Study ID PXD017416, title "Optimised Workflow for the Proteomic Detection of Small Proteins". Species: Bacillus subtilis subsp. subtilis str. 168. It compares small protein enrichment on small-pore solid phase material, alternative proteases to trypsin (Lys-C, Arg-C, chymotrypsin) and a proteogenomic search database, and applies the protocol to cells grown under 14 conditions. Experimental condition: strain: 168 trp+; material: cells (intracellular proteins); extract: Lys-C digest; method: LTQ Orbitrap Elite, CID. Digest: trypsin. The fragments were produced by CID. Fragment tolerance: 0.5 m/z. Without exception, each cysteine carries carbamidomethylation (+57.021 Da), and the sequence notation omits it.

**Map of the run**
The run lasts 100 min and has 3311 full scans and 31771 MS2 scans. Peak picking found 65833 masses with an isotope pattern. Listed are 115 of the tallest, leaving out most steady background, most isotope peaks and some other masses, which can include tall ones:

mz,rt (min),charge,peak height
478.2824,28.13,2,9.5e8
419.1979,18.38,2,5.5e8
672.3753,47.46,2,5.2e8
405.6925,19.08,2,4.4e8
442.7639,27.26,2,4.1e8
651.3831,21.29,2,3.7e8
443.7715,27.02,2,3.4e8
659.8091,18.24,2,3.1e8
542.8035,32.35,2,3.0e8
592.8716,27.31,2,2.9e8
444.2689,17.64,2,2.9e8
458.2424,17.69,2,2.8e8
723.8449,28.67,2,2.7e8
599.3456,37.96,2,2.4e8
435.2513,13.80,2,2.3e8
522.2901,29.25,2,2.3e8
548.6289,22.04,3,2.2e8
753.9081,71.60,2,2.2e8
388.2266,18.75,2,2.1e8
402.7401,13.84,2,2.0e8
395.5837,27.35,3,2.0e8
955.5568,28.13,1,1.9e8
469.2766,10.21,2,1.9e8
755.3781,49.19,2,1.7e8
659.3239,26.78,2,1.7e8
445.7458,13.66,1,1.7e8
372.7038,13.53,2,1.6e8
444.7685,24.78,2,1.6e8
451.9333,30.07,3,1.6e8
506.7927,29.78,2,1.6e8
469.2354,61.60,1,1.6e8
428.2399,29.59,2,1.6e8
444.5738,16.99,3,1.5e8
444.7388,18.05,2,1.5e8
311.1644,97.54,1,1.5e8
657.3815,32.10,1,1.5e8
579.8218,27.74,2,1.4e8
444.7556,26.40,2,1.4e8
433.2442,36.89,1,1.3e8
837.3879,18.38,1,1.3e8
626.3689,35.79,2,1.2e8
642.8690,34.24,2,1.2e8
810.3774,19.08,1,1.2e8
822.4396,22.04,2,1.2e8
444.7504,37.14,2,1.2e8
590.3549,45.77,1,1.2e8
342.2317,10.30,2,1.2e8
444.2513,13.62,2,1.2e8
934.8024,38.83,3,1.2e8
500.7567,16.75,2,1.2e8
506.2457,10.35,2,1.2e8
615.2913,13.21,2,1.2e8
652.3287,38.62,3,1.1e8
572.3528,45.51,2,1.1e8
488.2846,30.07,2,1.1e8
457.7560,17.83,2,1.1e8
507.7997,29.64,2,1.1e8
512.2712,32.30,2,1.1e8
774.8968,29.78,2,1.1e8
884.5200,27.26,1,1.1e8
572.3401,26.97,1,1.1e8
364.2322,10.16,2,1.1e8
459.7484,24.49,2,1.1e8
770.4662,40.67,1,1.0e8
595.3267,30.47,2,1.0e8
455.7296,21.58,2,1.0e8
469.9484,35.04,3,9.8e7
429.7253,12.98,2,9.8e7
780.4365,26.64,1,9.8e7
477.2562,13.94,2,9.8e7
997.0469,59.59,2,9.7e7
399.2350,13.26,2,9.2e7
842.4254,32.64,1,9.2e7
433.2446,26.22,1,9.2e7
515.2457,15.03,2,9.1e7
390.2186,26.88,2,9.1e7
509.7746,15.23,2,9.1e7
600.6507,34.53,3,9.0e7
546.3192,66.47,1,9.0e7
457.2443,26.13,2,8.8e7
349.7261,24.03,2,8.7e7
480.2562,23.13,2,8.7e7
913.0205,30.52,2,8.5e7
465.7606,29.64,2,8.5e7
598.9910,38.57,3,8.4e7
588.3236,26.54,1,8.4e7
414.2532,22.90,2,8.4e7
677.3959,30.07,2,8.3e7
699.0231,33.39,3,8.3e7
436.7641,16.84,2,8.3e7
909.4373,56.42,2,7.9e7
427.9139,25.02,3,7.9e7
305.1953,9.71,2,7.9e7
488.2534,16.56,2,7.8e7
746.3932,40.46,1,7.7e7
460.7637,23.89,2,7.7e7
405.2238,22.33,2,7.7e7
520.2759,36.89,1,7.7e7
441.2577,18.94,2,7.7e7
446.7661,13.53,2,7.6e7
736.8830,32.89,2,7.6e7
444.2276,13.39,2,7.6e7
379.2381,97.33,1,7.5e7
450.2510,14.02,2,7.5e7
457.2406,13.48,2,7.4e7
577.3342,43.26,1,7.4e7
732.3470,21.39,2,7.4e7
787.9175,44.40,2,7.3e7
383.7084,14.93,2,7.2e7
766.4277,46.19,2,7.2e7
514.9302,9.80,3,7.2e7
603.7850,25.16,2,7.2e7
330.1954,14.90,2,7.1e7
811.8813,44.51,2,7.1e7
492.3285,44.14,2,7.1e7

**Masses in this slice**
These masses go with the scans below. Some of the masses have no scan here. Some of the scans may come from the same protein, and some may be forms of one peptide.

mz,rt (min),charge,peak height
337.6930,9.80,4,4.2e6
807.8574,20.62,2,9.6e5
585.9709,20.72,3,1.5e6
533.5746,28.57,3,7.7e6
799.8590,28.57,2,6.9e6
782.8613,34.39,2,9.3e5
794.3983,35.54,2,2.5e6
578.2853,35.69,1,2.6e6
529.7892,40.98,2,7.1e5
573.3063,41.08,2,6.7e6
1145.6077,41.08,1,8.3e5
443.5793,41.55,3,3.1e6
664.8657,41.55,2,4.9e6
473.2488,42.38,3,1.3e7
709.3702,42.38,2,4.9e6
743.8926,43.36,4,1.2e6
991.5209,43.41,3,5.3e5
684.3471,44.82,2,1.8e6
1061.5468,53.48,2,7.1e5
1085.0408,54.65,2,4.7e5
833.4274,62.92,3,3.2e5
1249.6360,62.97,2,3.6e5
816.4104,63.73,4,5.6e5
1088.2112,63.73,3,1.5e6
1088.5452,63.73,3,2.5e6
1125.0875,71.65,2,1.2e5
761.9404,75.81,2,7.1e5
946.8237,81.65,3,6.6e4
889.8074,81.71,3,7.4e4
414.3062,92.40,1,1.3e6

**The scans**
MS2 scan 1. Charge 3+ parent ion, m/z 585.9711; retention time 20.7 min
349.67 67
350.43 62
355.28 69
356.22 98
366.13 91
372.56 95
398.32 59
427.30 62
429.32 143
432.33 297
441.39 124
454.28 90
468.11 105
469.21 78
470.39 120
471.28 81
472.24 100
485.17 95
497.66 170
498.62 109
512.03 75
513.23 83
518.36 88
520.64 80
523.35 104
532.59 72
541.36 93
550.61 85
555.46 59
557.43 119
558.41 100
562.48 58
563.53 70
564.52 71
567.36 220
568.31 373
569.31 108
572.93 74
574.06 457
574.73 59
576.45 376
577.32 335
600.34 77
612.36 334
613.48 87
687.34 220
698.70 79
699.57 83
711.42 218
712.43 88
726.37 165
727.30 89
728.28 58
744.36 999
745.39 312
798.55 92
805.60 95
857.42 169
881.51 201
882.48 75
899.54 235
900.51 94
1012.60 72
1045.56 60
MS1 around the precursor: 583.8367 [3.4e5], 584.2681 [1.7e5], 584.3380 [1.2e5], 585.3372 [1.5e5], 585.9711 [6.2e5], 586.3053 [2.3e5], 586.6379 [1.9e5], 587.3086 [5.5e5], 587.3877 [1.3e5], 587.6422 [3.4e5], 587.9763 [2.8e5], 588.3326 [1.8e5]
Peak labels: [(398.32, "y3 +NHK"), (513.23, "y4 +D"), (600.34, "y5 +S"), (687.34, "y6 +S"), (744.36, "y7 +G"), (857.42, "y8 +I"), (429.32, "y8++"), (1045.56, "y10 +ST"), (523.35, "y10++"), (572.93, "y11++ +V"), (612.36, "b6"), (711.42, "b7 +V"), (356.22, "b7++"), (798.55, "b8 +S"), (899.54, "b9 +T"), (1012.60, "b10 +I"), (805.60, "b16++"), (726.37, "y7-H2O"), (881.51, "b9-H2O"), (441.39, "b9-H2O++"), (613.48, "b6 isotope"), (712.43, "b7 isotope"), (745.39, "y7 isotope"), (900.51, "b9 isotope")]
Top candidate: RVGEGIVSTIGSSDNHK (confident)

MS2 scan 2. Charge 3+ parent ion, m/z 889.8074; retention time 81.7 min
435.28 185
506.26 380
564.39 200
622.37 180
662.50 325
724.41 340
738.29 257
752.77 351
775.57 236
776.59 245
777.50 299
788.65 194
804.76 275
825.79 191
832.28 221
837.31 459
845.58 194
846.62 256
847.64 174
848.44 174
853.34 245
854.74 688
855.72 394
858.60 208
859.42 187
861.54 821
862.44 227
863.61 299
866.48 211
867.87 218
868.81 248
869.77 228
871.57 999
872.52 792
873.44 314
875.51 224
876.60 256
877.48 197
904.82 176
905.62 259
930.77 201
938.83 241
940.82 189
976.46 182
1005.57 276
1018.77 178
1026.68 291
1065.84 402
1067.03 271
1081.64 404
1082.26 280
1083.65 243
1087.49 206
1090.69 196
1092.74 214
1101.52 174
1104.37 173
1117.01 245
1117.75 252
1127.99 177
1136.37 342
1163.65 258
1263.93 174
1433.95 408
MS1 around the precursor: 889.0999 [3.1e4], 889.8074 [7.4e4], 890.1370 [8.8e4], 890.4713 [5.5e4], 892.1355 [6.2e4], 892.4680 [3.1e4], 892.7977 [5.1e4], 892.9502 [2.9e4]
Peak labels: [(435.28, "y3 +EMR"), (506.26, "y4 +A"), (662.50, "y6 +GV"), (777.50, "y7 +D"), (876.60, "y8 +V"), (1005.57, "y9 +E"), (1092.74, "y10 +S"), (1163.65, "y11 +A"), (1263.93, "b12"), (1433.95, "b14 +GI"), (752.77, "b15++ +A"), (788.65, "b16++ +A"), (832.28, "b17++ +S"), (1081.64, "b22++")]
Top candidate: VEIAPEVIEVIAGIAASEVDGVAEMR (probable)

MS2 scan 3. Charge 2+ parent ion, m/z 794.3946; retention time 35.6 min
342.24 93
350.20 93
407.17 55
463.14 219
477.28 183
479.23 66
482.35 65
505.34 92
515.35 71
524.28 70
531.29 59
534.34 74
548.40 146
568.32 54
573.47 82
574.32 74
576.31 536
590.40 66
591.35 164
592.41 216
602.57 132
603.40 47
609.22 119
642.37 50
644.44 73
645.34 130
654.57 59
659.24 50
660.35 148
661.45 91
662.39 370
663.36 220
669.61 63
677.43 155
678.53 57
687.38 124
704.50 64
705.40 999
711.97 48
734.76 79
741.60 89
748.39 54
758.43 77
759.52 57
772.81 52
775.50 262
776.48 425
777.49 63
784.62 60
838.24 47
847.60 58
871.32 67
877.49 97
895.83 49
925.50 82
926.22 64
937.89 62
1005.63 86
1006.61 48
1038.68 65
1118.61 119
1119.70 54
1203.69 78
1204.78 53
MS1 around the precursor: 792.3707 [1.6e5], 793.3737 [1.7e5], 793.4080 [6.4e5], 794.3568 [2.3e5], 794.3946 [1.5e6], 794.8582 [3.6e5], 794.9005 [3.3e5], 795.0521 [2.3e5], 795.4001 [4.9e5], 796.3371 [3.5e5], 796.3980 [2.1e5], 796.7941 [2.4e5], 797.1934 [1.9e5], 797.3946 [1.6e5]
Peak labels: nothing assigned
Top candidate: no confident match

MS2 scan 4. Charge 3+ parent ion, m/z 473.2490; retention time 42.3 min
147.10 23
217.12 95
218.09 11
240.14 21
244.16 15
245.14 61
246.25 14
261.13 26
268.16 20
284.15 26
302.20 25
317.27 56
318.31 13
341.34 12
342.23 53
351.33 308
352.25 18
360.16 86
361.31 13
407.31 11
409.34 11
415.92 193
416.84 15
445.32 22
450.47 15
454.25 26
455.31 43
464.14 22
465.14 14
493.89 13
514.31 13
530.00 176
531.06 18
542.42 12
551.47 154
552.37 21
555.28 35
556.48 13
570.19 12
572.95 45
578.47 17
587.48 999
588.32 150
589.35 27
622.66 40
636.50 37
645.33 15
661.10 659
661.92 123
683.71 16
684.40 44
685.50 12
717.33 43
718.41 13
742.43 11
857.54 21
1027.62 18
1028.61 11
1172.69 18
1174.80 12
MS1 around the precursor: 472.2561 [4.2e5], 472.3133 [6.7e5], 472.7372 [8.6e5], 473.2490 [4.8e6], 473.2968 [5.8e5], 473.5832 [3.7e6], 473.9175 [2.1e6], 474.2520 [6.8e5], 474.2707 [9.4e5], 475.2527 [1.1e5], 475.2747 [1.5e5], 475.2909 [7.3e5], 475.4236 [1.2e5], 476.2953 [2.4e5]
Peak labels: [(147.10, "y1 +K"), (317.27, "y3 +AV"), (351.33, "y6++ +IRD"), (530.00, "y9++ +IDE"), (587.48, "y10++ +D"), (661.10, "y11++ +F"), (245.14, "b2 +PF"), (360.16, "b3 +D"), (717.33, "b6 +IDE"), (551.47, "b9++ +IRD"), (636.50, "b11++ +AV"), (684.40, "y6-NH3"), (455.31, "b4-H2O"), (217.12, "a2"), (445.32, "a4"), (415.92, "y7++ or b7++"), (588.32, "y5 or b5"), (361.31, "b3 isotope"), (685.50, "y6-NH3 isotope"), (718.41, "b6 isotope")]
Top candidate: PFDIDEIRDAVK (confident)

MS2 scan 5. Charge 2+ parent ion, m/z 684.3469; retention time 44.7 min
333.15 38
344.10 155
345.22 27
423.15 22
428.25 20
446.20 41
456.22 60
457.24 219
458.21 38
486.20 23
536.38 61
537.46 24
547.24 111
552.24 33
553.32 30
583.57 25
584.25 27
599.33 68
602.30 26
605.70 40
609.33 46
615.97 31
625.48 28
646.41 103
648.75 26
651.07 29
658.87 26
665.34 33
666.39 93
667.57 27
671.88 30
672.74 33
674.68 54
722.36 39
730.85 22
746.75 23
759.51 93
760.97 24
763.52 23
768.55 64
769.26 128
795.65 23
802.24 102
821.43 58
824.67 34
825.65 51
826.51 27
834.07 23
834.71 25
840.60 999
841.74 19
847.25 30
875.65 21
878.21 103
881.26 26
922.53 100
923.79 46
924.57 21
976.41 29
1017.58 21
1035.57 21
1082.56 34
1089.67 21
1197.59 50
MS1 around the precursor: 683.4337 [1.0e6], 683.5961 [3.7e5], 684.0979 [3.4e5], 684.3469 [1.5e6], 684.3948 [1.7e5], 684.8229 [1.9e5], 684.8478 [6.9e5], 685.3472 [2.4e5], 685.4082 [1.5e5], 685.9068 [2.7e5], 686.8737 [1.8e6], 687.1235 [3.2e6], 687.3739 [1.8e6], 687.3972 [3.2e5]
Peak labels: [(333.15, "y3 +GEK"), (547.24, "y5 +TL"), (646.41, "y6 +V"), (759.51, "y7 +I"), (922.53, "y8 +Y"), (1082.56, "y9 +C"), (1197.59, "y10 +D"), (599.33, "y10++"), (609.33, "b5"), (722.36, "b6 +I"), (821.43, "b7 +V"), (1035.57, "b9 +TL"), (1017.58, "b9-H2O")]
Top candidate: GIDCYIVTLGEK (confident)

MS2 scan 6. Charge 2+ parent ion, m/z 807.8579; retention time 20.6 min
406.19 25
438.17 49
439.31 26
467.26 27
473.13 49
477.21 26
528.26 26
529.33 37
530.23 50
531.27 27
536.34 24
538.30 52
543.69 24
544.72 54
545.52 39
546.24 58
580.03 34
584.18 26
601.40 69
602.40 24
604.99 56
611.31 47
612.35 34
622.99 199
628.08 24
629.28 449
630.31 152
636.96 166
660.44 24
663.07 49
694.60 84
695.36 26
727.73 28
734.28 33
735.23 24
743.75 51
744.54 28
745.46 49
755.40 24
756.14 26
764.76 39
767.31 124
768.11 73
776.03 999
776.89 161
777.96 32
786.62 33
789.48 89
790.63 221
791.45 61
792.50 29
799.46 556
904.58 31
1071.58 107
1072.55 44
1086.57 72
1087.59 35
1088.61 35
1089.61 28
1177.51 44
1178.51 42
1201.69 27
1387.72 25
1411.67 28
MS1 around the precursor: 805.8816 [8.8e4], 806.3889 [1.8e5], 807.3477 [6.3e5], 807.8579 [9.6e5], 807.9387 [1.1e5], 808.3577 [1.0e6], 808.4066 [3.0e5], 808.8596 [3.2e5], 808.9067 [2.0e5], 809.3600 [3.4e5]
Peak labels: [(438.17, "y4"), (1086.57, "y9"), (1201.69, "y10 +D"), (636.96, "y11++ +A"), (1387.72, "y12 +D"), (694.60, "y12++"), (529.33, "b5"), (1177.51, "b10"), (1411.67, "b12 +SF"), (536.34, "y5-NH3"), (1087.59, "y9 isotope")]
Top candidate: NIDADTEM(+15.99)RDSFGK (confident)

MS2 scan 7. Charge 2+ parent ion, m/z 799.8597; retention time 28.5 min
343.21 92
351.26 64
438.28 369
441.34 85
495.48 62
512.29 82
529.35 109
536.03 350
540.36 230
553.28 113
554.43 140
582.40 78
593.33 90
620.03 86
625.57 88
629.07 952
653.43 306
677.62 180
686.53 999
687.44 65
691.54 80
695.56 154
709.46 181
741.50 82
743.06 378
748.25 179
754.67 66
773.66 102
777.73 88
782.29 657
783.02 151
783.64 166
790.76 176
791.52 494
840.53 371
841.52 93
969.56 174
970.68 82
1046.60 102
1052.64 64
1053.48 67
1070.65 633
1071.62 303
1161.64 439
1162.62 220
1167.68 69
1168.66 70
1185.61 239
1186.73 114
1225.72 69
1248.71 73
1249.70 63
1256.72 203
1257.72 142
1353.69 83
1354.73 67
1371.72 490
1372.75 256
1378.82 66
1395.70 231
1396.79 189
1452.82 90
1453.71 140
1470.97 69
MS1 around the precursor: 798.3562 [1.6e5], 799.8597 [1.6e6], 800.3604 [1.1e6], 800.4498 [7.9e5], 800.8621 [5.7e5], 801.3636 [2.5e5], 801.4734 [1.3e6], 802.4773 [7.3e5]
Compared with scan 6, the neutral mass is about 16.00 Da lighter. Shared peaks include that scan's b5 and y4. Shifted by that mass, divided by the ion's charge: scan 6's b10 to 1161.64, b12 to 1395.70, y9 to 1070.65, y10 to 1185.61, y11++ to 629.07.
Peak labels: [(351.26, "y3 +FGK"), (438.28, "y4 +S"), (553.28, "y5 +D"), (709.46, "y6 +R"), (840.53, "y7 +M"), (969.56, "y8 +E"), (1070.65, "y9 +T"), (536.03, "y9++"), (1185.61, "y10 +D"), (593.33, "y10++"), (1256.72, "y11 +A"), (629.07, "y11++"), (1371.72, "y12 +D"), (686.53, "y12++"), (743.06, "y13++ +I"), (343.21, "b3 +NID"), (529.35, "b5 +AD"), (1046.60, "b9"), (1161.64, "b10 +D"), (1248.71, "b11 +S"), (1395.70, "b12 +F"), (1452.82, "b13 +G"), (691.54, "y6-H2O"), (1052.64, "y9-H2O"), (1053.48, "y9-NH3"), (1167.68, "y10-H2O"), (1168.66, "y10-NH3"), (620.03, "y11-H2O++"), (1353.69, "y12-H2O"), (512.29, "b5-NH3"), (741.50, "b7-H2O"), (841.52, "y7 isotope"), (970.68, "y8 isotope"), (1071.62, "y9 isotope"), (1162.62, "b10 isotope"), (1186.73, "y10 isotope"), (1249.70, "b11 isotope"), (1257.72, "y11 isotope"), (1372.75, "y12 isotope"), (1396.79, "b12 isotope")]
Top candidate: NIDADTEMRDSFGK (confident)

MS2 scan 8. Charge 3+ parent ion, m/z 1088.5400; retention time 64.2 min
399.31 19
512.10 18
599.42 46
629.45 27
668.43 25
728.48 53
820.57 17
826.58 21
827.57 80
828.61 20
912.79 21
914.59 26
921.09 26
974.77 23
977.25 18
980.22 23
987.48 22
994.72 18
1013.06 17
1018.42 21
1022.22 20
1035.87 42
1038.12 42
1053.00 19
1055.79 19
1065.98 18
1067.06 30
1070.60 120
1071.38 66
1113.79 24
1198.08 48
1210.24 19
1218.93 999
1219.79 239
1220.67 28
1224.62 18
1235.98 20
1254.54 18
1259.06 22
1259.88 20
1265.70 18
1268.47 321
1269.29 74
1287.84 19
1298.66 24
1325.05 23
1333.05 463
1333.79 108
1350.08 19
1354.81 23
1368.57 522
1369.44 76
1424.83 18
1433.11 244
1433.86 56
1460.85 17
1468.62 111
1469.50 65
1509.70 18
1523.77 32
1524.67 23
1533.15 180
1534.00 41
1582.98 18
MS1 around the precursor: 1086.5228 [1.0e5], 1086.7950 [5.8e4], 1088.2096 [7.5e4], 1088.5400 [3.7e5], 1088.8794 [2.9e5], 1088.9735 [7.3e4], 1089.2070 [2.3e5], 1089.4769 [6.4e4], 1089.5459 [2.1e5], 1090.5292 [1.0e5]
Peak labels: [(668.43, "y5"), (914.59, "y7 +MD"), (1070.60, "y9 +GV"), (1218.93, "y22++"), (1268.47, "y23++ +V"), (1333.05, "y24++ +E"), (1368.57, "y25++ +A"), (1433.11, "y26++ +E"), (1468.62, "y27++ +A"), (1533.15, "y28++ +E"), (599.42, "b6"), (728.48, "b7 +E"), (827.57, "b8 +V"), (974.77, "b19-H2O++"), (828.61, "b8 isotope")]
Top candidate: VVEAEAEVPLAMAEALREGN(+0.98)IGVMDYMNIK (possible) / VVEAEAEVPLAMAEALREGNIGVMDYMN(+0.98)IK (unlikely)
The fragments leave the site open.

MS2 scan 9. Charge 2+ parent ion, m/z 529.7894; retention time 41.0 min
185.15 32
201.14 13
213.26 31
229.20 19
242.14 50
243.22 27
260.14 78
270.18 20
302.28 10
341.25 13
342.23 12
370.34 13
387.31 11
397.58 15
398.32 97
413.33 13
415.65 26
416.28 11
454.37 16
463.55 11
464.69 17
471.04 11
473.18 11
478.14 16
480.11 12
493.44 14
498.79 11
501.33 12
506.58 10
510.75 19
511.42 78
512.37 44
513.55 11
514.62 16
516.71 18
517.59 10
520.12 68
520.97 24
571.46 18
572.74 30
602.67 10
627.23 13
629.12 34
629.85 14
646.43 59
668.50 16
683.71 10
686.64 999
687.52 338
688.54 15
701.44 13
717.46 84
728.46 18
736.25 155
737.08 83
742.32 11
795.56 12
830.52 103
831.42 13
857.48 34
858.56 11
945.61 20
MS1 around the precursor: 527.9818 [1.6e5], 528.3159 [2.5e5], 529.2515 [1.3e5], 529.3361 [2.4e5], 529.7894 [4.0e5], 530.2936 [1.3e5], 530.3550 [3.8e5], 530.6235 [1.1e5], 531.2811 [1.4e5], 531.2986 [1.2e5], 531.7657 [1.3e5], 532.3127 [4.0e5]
Peak labels: [(646.43, "y6"), (717.46, "y7 +A"), (830.52, "y8 +I"), (831.42, "y8 isotope")]
Top candidate: IDIADVDIGK (probable)

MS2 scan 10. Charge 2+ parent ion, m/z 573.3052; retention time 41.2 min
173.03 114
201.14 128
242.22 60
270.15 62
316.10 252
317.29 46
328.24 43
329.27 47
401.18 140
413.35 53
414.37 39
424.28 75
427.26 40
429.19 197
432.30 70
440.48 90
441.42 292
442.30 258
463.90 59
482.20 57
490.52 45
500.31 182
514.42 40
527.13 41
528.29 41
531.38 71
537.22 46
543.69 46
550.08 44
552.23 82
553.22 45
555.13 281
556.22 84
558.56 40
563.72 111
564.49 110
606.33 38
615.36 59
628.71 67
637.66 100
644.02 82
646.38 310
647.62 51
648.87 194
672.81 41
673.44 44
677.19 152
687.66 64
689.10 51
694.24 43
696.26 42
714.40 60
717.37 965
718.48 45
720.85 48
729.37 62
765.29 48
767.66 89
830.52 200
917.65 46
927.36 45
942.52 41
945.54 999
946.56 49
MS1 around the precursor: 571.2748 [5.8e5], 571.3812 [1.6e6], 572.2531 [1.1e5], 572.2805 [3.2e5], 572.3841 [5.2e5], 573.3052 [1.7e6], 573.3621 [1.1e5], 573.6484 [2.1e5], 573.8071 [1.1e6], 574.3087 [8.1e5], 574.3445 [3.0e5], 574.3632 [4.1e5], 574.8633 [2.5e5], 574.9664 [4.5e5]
Relative to scan 9, this peptide measures about 87.03 Da heavier. Shared peaks include scan 9's y6, y7 and y8.
Peak labels: [(317.29, "y3 +IGK"), (432.30, "y4 +D"), (531.38, "y5 +V"), (646.38, "y6 +D"), (717.37, "y7 +A"), (830.52, "y8 +I"), (945.54, "y9 +D"), (201.14, "b2 +SI"), (316.10, "b3 +D"), (429.19, "b4 +I"), (500.31, "b5 +A"), (615.36, "b6 +D"), (714.40, "b7 +V"), (942.52, "b9 +DI"), (514.42, "y5-NH3"), (482.20, "b5-H2O"), (173.03, "a2"), (401.18, "a4"), (718.48, "y7 isotope"), (946.56, "y9 isotope")]
Top candidate: SIDIADVDIGK (confident)

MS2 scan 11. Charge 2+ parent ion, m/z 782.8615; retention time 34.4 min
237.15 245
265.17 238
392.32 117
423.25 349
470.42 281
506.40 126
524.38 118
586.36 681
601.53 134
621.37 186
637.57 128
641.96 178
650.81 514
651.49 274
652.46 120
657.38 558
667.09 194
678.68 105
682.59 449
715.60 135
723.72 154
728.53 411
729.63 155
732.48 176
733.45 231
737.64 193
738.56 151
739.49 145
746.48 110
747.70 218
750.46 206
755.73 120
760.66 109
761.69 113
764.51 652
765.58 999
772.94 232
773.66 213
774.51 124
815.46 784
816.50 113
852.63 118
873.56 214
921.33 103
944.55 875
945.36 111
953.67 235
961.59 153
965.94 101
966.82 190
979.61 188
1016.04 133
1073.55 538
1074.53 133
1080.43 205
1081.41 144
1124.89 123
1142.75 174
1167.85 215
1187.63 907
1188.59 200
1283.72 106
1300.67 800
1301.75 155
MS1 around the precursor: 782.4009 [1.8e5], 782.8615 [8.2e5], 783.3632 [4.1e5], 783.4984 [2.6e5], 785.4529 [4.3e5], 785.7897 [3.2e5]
Peak labels: [(423.25, "y3 +FEK"), (586.36, "y4 +Y"), (657.38, "y5 +A"), (728.53, "y6 +A"), (815.46, "y7 +S"), (944.55, "y8 +E"), (1073.55, "y9 +E"), (1187.63, "y10 +N"), (1300.67, "y11 +L"), (650.81, "y11++"), (265.17, "b2 +TY"), (621.37, "b5 +LNE"), (750.46, "b6 +E"), (979.61, "b9 +SAA"), (733.45, "b6-NH3"), (961.59, "b9-H2O"), (237.15, "a2"), (732.48, "y12++ or b6-H2O"), (729.63, "y6 isotope"), (816.50, "y7 isotope"), (945.36, "y8 isotope"), (1074.53, "y9 isotope"), (1188.59, "y10 isotope"), (1301.75, "y11 isotope")]
Top candidate: TYLNEESAAYFEK (confident)

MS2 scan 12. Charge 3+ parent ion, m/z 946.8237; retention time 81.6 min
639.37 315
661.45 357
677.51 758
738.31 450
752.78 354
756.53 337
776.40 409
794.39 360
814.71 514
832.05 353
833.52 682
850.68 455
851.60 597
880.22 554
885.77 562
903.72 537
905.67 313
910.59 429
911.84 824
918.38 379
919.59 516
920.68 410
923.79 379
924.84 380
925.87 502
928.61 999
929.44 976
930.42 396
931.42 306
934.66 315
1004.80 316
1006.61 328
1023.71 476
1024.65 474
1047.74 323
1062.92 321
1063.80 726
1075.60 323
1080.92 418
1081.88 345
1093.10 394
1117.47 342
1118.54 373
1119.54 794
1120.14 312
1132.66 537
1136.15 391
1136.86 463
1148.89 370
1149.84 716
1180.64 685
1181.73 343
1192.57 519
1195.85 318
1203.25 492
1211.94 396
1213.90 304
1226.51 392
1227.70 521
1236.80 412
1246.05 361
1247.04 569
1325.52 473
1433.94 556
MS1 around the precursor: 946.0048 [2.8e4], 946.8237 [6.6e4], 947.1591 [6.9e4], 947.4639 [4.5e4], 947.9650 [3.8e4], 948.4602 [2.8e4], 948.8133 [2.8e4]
Against scan 2, this peptide measures about 171.05 Da heavier. Recurring here: scan 2's b14 and b17++. Moved by the same mass: scan 2's y4 to 677.51 (y6 here), y6 to 833.52 (y8 here).
Peak labels: [(677.51, "y6"), (776.40, "y7 +V"), (833.52, "y8 +G"), (1213.90, "y24++"), (639.37, "b6"), (851.60, "b8 +VI"), (1433.94, "b14"), (832.05, "b17++ +AAS"), (1117.47, "b23++"), (1325.52, "b26++ +EMR")]
Top candidate: VEIAPEVIEVIAGIAASEVDGVAEMRGN (probable)

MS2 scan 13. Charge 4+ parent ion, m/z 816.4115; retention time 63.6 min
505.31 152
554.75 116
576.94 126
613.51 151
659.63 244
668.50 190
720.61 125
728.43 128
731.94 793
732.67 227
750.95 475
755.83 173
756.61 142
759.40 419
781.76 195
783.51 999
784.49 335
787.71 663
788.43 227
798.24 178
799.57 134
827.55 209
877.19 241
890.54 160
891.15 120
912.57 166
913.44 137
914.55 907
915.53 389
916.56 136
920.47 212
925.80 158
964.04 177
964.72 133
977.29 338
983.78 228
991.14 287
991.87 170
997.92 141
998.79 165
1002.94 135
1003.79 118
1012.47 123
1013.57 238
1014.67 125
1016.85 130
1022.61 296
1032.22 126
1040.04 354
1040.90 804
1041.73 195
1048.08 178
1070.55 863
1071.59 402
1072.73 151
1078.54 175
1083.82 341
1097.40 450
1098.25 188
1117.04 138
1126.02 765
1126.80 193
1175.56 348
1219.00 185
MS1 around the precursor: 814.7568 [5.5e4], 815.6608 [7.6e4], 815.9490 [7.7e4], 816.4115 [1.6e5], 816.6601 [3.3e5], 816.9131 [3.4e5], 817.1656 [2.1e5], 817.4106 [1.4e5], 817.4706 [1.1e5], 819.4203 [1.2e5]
Peak labels: [(505.31, "y4"), (668.50, "y5 +Y"), (783.51, "y6 +D"), (914.55, "y7 +M"), (1013.57, "y8 +V"), (1070.55, "y9 +G"), (877.19, "y15++"), (977.29, "y17++ +EA"), (1219.00, "y22++"), (728.43, "b7"), (827.55, "b8 +V"), (890.54, "b17++"), (983.78, "b19++ +EG"), (1040.90, "b20++ +N"), (1097.40, "b21++ +I"), (1126.02, "b22++ +G"), (1175.56, "b23++ +V"), (912.57, "y16++ or y25+++"), (784.49, "y6 isotope"), (915.53, "y7 isotope"), (1014.67, "y8 isotope"), (1071.59, "y9 isotope")]
Top candidate: VVEAEAEVPLAMAEALREGNIGVMDYMNIK (confident)

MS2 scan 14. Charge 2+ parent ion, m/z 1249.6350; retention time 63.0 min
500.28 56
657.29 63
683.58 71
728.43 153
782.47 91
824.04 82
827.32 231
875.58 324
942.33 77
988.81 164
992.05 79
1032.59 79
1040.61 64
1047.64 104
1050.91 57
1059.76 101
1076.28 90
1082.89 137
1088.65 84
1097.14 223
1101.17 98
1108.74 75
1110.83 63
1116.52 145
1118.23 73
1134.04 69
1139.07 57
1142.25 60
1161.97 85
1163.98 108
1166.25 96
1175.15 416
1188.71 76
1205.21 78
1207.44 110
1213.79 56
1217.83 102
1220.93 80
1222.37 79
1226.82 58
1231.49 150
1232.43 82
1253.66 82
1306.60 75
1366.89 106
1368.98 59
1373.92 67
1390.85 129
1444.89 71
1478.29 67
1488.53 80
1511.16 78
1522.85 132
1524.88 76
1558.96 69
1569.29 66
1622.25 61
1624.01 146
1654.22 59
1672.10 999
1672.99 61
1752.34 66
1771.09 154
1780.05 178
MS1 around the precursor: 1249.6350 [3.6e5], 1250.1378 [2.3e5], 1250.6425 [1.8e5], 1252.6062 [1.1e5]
Relative to scan 13, this peptide measures about 764.36 Da lighter. Shared peaks include scan 13's b7, b21++ and b23++.
Peak labels: [(875.58, "y8"), (988.81, "y9 +L"), (1059.76, "y10 +A"), (1188.71, "y11 +E"), (1390.85, "y13 +MA"), (1672.10, "y16 +PLA"), (1771.09, "y17 +V"), (1050.91, "y20++ +EAE"), (728.43, "b7"), (1108.74, "b11"), (1624.01, "b16"), (1780.05, "b17 +R"), (1097.14, "b21++"), (1175.15, "b23++ +GV"), (1373.92, "y13-NH3"), (1444.89, "y14-NH3"), (1672.99, "y16 isotope")]
Top candidate: VVEAEAEVPLAMAEALREGNIGVM (confident)

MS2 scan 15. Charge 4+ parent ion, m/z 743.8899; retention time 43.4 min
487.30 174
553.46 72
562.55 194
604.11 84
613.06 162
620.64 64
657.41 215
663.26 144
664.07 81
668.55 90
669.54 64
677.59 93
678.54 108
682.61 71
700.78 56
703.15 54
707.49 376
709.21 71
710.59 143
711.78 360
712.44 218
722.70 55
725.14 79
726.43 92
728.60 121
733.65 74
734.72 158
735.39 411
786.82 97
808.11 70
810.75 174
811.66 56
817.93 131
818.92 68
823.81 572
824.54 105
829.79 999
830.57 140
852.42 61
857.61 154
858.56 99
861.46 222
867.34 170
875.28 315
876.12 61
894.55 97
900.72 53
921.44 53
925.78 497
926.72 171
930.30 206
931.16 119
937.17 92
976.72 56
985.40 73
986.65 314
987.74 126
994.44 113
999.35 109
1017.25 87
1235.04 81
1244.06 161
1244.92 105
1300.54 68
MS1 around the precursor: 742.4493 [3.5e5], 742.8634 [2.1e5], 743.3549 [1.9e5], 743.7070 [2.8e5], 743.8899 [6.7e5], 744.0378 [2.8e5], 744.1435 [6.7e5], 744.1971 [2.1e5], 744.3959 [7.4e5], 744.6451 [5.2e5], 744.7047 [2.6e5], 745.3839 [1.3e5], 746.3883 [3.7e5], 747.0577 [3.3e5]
Peak labels: [(487.30, "y4"), (976.72, "y9"), (810.75, "y15++"), (875.28, "y16++ +E"), (925.78, "y17++ +T"), (994.44, "y18++ +H"), (663.26, "y18+++"), (710.59, "b6"), (857.61, "b7 +F"), (986.65, "b8 +E"), (613.06, "b10++ +HT"), (677.59, "b11++ +E"), (999.35, "b17++"), (728.60, "b19+++ +GE"), (1244.06, "b22++ +STD"), (829.79, "b22+++"), (1300.54, "b23++ +I"), (682.61, "a6"), (562.55, "b9++ or b14+++"), (858.56, "b7 isotope"), (987.74, "b8 isotope")]
Top candidate: EIRTPIFEHTELFARGVGESTDIVQK (confident)

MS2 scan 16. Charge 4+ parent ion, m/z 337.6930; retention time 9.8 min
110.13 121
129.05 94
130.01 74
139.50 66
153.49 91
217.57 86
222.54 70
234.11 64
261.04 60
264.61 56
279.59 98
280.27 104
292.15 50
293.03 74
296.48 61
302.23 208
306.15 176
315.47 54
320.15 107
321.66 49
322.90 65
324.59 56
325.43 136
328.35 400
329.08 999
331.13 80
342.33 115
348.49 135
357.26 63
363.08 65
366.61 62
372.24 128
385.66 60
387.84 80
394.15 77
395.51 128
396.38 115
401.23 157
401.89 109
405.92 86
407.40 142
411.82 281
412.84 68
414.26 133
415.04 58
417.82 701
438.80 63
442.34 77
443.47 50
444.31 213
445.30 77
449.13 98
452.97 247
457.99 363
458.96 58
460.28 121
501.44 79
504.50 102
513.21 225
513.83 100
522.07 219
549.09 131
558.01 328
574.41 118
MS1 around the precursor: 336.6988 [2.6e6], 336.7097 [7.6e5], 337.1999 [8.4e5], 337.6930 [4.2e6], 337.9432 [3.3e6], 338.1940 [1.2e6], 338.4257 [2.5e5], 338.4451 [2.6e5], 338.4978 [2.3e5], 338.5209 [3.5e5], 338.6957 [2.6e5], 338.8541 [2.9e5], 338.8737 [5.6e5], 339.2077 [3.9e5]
Peak labels: [(234.11, "y2 +SK"), (444.31, "y4 +PL"), (357.26, "y6++ +RL"), (414.26, "y7++ +N"), (457.99, "y8++ +S"), (522.07, "y9++ +Q"), (417.82, "y11+++ +AH"), (306.15, "b3 +PAH"), (217.57, "b4++ +Q"), (452.97, "b8++"), (501.44, "b9++ +P"), (558.01, "b10++ +L"), (110.13, "immonium H"), (445.30, "y4 isotope")]
Top candidate: PAHQSNRLPLSK (confident)

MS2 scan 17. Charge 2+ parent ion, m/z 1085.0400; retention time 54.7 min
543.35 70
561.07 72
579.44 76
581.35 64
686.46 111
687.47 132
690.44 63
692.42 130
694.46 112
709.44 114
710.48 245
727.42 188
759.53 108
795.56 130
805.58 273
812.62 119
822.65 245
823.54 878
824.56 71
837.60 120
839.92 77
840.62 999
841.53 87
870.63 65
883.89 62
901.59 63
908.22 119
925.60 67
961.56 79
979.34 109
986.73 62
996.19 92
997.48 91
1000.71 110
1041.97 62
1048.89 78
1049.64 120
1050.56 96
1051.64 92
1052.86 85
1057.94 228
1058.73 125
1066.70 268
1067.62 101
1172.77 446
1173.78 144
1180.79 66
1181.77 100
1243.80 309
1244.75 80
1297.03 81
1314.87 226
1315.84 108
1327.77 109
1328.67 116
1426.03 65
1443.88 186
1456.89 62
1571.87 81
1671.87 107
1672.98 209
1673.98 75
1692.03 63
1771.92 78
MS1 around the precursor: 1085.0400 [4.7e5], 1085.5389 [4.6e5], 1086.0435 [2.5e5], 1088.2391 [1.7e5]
Peak labels: [(759.53, "y7"), (1000.71, "y9 +LQ"), (1172.77, "y11 +N(+0.98)G"), (1243.80, "y12 +A"), (1314.87, "y13 +A"), (1443.88, "y14 +Q(+0.98)"), (1692.03, "y16 +TF"), (579.44, "b5"), (997.48, "b9"), (870.63, "y8-NH3"), (901.59, "y17-H2O++"), (709.44, "b6-NH3"), (1173.78, "y11 isotope"), (1244.75, "y12 isotope"), (1315.84, "y13 isotope")]
Top candidate: EGYQTFQ(+0.98)AAN(+0.98)GLQALDIVTK (possible) / EGYQ(+0.98)TFQAAN(+0.98)GLQALDIVTK (unlikely) / EGYQTFQ(+0.98)AANGLQ(+0.98)ALDIVTK (unlikely)
The fragments leave the site open.

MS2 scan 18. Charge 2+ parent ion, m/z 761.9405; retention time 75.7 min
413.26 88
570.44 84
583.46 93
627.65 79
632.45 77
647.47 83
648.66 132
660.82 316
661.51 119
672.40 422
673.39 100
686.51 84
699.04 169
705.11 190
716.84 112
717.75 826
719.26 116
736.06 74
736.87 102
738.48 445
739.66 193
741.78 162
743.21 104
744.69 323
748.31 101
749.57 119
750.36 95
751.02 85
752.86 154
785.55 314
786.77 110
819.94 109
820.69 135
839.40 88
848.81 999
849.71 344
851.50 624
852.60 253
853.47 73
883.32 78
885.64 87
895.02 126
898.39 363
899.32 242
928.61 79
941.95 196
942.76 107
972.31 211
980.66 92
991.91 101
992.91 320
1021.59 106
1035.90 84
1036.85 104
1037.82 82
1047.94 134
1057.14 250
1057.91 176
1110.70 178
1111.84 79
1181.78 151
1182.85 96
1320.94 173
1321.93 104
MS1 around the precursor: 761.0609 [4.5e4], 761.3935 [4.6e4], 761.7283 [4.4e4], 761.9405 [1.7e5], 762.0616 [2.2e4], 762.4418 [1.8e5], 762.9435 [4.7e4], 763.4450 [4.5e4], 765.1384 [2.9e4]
Peak labels: [(672.40, "y7"), (785.55, "y8 +I"), (1110.70, "y11 +PEV"), (1181.78, "y12 +A"), (413.26, "b4"), (738.48, "b7 +PEV"), (851.50, "b8 +I"), (980.66, "b9 +E"), (1320.94, "b13"), (752.86, "precursor-H2O++"), (673.39, "y7 isotope"), (739.66, "b7 isotope"), (852.60, "b8 isotope"), (1111.84, "y11 isotope"), (1182.85, "y12 isotope"), (1321.93, "b13 isotope")]
Top candidate: VEIAPEVIEVIAGIA (likely)

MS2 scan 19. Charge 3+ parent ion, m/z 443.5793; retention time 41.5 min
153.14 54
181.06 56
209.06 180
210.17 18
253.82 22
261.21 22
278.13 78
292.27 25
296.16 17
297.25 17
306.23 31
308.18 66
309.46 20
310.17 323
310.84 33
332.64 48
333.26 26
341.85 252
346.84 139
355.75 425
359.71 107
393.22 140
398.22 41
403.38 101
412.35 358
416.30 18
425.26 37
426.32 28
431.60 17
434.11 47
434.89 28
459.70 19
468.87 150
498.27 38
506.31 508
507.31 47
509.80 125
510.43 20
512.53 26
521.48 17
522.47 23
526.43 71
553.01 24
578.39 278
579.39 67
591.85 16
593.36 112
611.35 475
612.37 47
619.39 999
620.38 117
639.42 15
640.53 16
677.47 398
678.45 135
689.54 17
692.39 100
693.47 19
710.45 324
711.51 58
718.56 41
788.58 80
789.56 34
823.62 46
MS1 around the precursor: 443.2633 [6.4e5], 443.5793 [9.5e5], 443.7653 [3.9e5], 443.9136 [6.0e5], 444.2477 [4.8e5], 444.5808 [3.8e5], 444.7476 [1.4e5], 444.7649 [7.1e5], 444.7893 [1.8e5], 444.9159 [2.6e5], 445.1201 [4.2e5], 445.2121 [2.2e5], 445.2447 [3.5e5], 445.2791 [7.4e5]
Peak labels: [(278.13, "y2 +MK"), (393.22, "y3 +D"), (506.31, "y4 +L"), (619.39, "y5 +L"), (310.17, "y5++"), (718.56, "y6 +V"), (359.71, "y6++"), (522.47, "y9++ +PDL"), (498.27, "b4"), (611.35, "b5 +L"), (306.23, "b5++"), (710.45, "b6 +V"), (355.75, "b6++"), (823.62, "b7 +L"), (412.35, "b7++"), (468.87, "b8++ +L"), (526.43, "b9++ +D"), (261.21, "y2-NH3"), (593.36, "b5-H2O"), (692.39, "b6-H2O"), (346.84, "b6-H2O++"), (403.38, "b7-H2O++"), (507.31, "y4 isotope"), (612.37, "b5 isotope"), (620.38, "y5 isotope"), (693.47, "b6-H2O isotope"), (711.51, "b6 isotope")]
Top candidate: ERPDLVLLDMK (confident)

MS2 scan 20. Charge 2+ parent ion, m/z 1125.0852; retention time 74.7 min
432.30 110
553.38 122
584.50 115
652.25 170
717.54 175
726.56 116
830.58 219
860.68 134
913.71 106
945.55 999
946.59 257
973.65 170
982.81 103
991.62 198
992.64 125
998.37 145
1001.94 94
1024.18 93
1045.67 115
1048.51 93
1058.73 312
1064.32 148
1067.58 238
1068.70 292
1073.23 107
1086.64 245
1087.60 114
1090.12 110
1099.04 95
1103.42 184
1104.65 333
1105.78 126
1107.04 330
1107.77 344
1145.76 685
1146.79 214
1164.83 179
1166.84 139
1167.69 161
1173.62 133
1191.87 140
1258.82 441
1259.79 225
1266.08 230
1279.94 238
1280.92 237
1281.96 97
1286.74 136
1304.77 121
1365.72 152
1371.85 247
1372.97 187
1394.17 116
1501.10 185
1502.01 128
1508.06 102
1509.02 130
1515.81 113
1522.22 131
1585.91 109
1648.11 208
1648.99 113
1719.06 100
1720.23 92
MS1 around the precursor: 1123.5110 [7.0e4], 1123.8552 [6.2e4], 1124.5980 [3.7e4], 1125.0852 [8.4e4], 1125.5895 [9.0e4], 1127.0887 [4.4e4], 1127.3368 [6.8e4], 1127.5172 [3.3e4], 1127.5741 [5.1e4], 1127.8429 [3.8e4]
Compared with scan 10, this peptide measures about 1103.56 Da heavier. Shared peaks include scan 10's y4, y7, y8 and y9. Moved by the same mass: scan 10's b2 to 1304.77 (b13 here).
Peak labels: [(432.30, "y4"), (717.54, "y7 +ADV"), (830.58, "y8 +I"), (945.55, "y9 +D"), (1058.73, "y10 +I"), (1145.76, "y11 +S"), (1258.82, "y12 +L"), (1371.85, "y13 +I"), (1648.11, "y15 +FE"), (1719.06, "y16 +A"), (982.81, "y19++ +SGT"), (991.62, "b10"), (1104.65, "b11 +L"), (1191.87, "b12 +S"), (1304.77, "b13 +I"), (1086.64, "b11-H2O"), (1173.62, "b12-H2O"), (1286.74, "b13-H2O"), (1585.91, "b16-H2O"), (973.65, "b10-H2O or y19-H2O++"), (946.59, "y9 isotope"), (992.64, "b10 isotope"), (1087.60, "b11-H2O isotope"), (1105.78, "b11 isotope"), (1146.79, "y11 isotope"), (1259.79, "y12 isotope"), (1372.97, "y13 isotope"), (1648.99, "y15 isotope"), (1720.23, "y16 isotope")]
Top candidate: GLDSGTAFEILSIDIADVDIGK (confident)

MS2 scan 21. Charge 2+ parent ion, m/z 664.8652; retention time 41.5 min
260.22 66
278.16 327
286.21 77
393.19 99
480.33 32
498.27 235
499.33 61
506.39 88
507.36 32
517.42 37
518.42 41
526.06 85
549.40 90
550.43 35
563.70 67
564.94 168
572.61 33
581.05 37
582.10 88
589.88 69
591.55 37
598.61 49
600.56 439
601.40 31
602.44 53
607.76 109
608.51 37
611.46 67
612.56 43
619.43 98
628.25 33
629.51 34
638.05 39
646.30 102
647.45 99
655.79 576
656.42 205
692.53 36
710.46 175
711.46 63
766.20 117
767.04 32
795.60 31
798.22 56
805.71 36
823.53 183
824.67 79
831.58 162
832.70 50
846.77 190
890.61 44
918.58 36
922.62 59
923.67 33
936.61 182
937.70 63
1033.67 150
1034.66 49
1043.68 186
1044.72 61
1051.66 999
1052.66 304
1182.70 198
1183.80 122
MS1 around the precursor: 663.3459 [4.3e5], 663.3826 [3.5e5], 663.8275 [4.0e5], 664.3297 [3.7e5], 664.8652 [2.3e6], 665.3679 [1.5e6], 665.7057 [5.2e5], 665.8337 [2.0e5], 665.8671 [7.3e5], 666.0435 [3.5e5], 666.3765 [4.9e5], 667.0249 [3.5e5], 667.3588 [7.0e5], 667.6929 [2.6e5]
Same neutral mass as scan 19, at another charge and at about the same time. Recurring here: scan 19's b4, b5, b6, b7, y2, y3, y4 and y5.
Peak labels: [(278.16, "y2 +MK"), (393.19, "y3 +D"), (506.39, "y4 +L"), (619.43, "y5 +L"), (831.58, "y7 +LV"), (1043.68, "y9 +PD"), (600.56, "y10++ +R"), (286.21, "b2 +ER"), (498.27, "b4 +PD"), (611.46, "b5 +L"), (710.46, "b6 +V"), (823.53, "b7 +L"), (936.61, "b8 +L"), (1051.66, "b9 +D"), (1182.70, "b10 +M"), (260.22, "y2-H2O"), (602.44, "y5-NH3"), (480.33, "b4-H2O"), (692.53, "b6-H2O"), (918.58, "b8-H2O"), (1033.67, "b9-H2O"), (795.60, "a7"), (655.79, "precursor-H2O++"), (499.33, "b4 isotope"), (507.36, "y4 isotope"), (711.46, "b6 isotope"), (824.67, "b7 isotope"), (832.70, "y7 isotope"), (937.70, "b8 isotope"), (1044.72, "y9 isotope"), (1052.66, "b9 isotope"), (1183.80, "b10 isotope")]
Top candidate: ERPDLVLLDMK (confident)

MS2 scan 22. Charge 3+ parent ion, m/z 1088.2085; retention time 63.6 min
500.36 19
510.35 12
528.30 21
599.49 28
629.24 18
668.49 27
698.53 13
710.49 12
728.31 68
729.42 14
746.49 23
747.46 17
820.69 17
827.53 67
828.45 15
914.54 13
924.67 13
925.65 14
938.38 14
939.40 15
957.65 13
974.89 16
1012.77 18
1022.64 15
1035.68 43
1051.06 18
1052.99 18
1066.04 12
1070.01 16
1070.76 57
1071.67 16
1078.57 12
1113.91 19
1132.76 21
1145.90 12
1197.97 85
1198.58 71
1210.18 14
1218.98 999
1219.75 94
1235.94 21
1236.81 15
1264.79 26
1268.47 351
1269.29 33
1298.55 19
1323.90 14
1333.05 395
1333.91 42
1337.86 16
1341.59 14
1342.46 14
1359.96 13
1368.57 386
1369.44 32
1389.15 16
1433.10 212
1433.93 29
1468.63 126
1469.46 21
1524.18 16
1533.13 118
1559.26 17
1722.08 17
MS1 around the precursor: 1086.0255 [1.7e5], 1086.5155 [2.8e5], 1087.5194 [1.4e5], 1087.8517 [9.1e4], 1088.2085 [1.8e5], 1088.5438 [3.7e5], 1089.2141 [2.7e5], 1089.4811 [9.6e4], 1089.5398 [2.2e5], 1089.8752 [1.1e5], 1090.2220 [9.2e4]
The same neutral mass as scan 13, at another charge and at about the same time. Recurring here: scan 13's b7, b8, y5, y9 and y22++.
Peak labels: [(668.49, "y5"), (1070.76, "y9"), (1218.98, "y22++"), (1268.47, "y23++ +V"), (1333.05, "y24++ +E"), (1368.57, "y25++ +A"), (1433.10, "y26++ +E"), (1468.63, "y27++ +A"), (1533.13, "y28++ +E"), (528.30, "b5"), (599.49, "b6 +A"), (728.31, "b7 +E"), (827.53, "b8 +V"), (729.42, "b7 isotope"), (828.45, "b8 isotope"), (1071.67, "y9 isotope")]
Top candidate: VVEAEAEVPLAMAEALREGNIGVMDYMNIK (probable)

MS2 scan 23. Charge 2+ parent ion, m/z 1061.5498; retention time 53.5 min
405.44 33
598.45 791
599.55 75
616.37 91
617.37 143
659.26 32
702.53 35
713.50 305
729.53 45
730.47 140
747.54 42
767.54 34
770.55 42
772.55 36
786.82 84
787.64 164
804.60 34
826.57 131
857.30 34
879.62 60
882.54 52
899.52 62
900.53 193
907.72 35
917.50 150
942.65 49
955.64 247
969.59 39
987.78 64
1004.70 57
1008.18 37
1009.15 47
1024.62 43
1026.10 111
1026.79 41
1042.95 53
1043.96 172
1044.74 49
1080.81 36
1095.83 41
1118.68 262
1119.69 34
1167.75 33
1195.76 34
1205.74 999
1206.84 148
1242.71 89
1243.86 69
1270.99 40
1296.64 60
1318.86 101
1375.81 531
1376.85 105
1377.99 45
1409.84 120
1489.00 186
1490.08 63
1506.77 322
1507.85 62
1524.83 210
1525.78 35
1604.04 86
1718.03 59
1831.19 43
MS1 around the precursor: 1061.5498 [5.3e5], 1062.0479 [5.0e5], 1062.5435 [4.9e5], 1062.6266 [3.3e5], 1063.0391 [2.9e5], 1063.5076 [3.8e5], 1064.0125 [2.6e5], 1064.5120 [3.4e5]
Peak labels: [(598.45, "y5"), (713.50, "y6 +D"), (826.57, "y7 +I"), (955.64, "y8 +E"), (1118.68, "y9 +Y"), (1205.74, "y10 +S"), (1318.86, "y11 +I"), (1375.81, "y12 +G"), (1489.00, "y13 +L"), (1604.04, "y14 +D"), (405.44, "b3 +QYL"), (747.54, "b6 +NDL"), (804.60, "b7 +G"), (917.50, "b8 +I"), (1004.70, "b9 +S"), (1167.75, "b10 +Y"), (1296.64, "b11 +E"), (1409.84, "b12 +I"), (1524.83, "b13 +D"), (616.37, "b5-H2O"), (617.37, "b5-NH3"), (729.53, "b6-H2O"), (730.47, "b6-NH3"), (899.52, "b8-H2O"), (900.53, "b8-NH3"), (1506.77, "b13-H2O"), (599.55, "y5 isotope"), (1119.69, "y9 isotope"), (1206.84, "y10 isotope"), (1376.85, "y12 isotope"), (1490.08, "y13 isotope"), (1525.78, "b13 isotope")]
Top candidate: QYLNDLGISYEIDPNLVR (probable)

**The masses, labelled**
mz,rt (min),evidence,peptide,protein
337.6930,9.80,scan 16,PAHQSNRLPLSK,yodC
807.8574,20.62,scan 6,NIDADTEM(+15.99)RDSFGK,floA
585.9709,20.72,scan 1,RVGEGIVSTIGSSDNHK,floA
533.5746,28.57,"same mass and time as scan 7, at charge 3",NIDADTEMRDSFGK,floA
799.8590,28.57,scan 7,NIDADTEMRDSFGK,floA
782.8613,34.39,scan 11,TYLNEESAAYFEK,hisS
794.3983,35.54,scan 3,unlabelled,-
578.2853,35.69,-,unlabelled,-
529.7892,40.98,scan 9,IDIADVDIGK,floA
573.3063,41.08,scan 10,SIDIADVDIGK,floA
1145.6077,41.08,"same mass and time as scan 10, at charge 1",SIDIADVDIGK,floA
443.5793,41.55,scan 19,ERPDLVLLDMK,spo0F
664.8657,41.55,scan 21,ERPDLVLLDMK,spo0F
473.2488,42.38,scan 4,PFDIDEIRDAVK,spo0F
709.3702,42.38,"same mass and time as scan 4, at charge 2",PFDIDEIRDAVK,spo0F
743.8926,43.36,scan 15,EIRTPIFEHTELFARGVGESTDIVQK,hisS
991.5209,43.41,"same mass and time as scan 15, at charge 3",EIRTPIFEHTELFARGVGESTDIVQK,hisS
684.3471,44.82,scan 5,GIDCYIVTLGEK,hisS
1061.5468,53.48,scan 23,QYLNDLGISYEIDPNLVR,hisS
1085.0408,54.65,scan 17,EGYQTFQ(+0.98)AAN(+0.98)GLQALDIVTK (site uncertain),spo0F
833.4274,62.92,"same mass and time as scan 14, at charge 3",VVEAEAEVPLAMAEALREGNIGVM,floA
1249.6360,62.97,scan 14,VVEAEAEVPLAMAEALREGNIGVM,floA
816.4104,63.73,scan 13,VVEAEAEVPLAMAEALREGNIGVMDYMNIK,floA
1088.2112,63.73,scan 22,VVEAEAEVPLAMAEALREGNIGVMDYMNIK,floA
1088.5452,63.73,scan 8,VVEAEAEVPLAMAEALREGN(+0.98)IGVMDYMNIK (uncertain),"floA, if the peptide is right"
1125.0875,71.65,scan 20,GLDSGTAFEILSIDIADVDIGK,floA
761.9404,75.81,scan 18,VEIAPEVIEVIAGIA (uncertain),"yqhY, if the peptide is right"
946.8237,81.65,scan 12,VEIAPEVIEVIAGIAASEVDGVAEMRGN,yqhY
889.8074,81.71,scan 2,VEIAPEVIEVIAGIAASEVDGVAEMR,yqhY
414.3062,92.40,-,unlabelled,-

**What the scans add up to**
- Scans 1, 6, 7, 9, 10, 13, 14, 20 and 22: 7 peptides of Flotillin-like protein FloA (floA, P54466). These scans cover residues 175-191, 208-229 and 276-319 of its 331 residues. Scan 8 may belong here too.
- Scans 2 and 12: 2 peptides of Uncharacterized protein YqhY (yqhY, P54519). These scans cover residues 19-46 of its 135 residues. Scan 18 may belong here too.
- Scans 4, 17, 19 and 21: 3 peptides of Sporulation initiation phosphotransferase F (spo0F, P06628). These scans cover residues 26-56 and 105-116 of its 124 residues.
- Scans 5, 11, 15 and 23: 4 peptides of Histidine--tRNA ligase (hisS, O32039). These scans cover residues 38-63, 226-238, 241-258 and 329-340 of its 424 residues.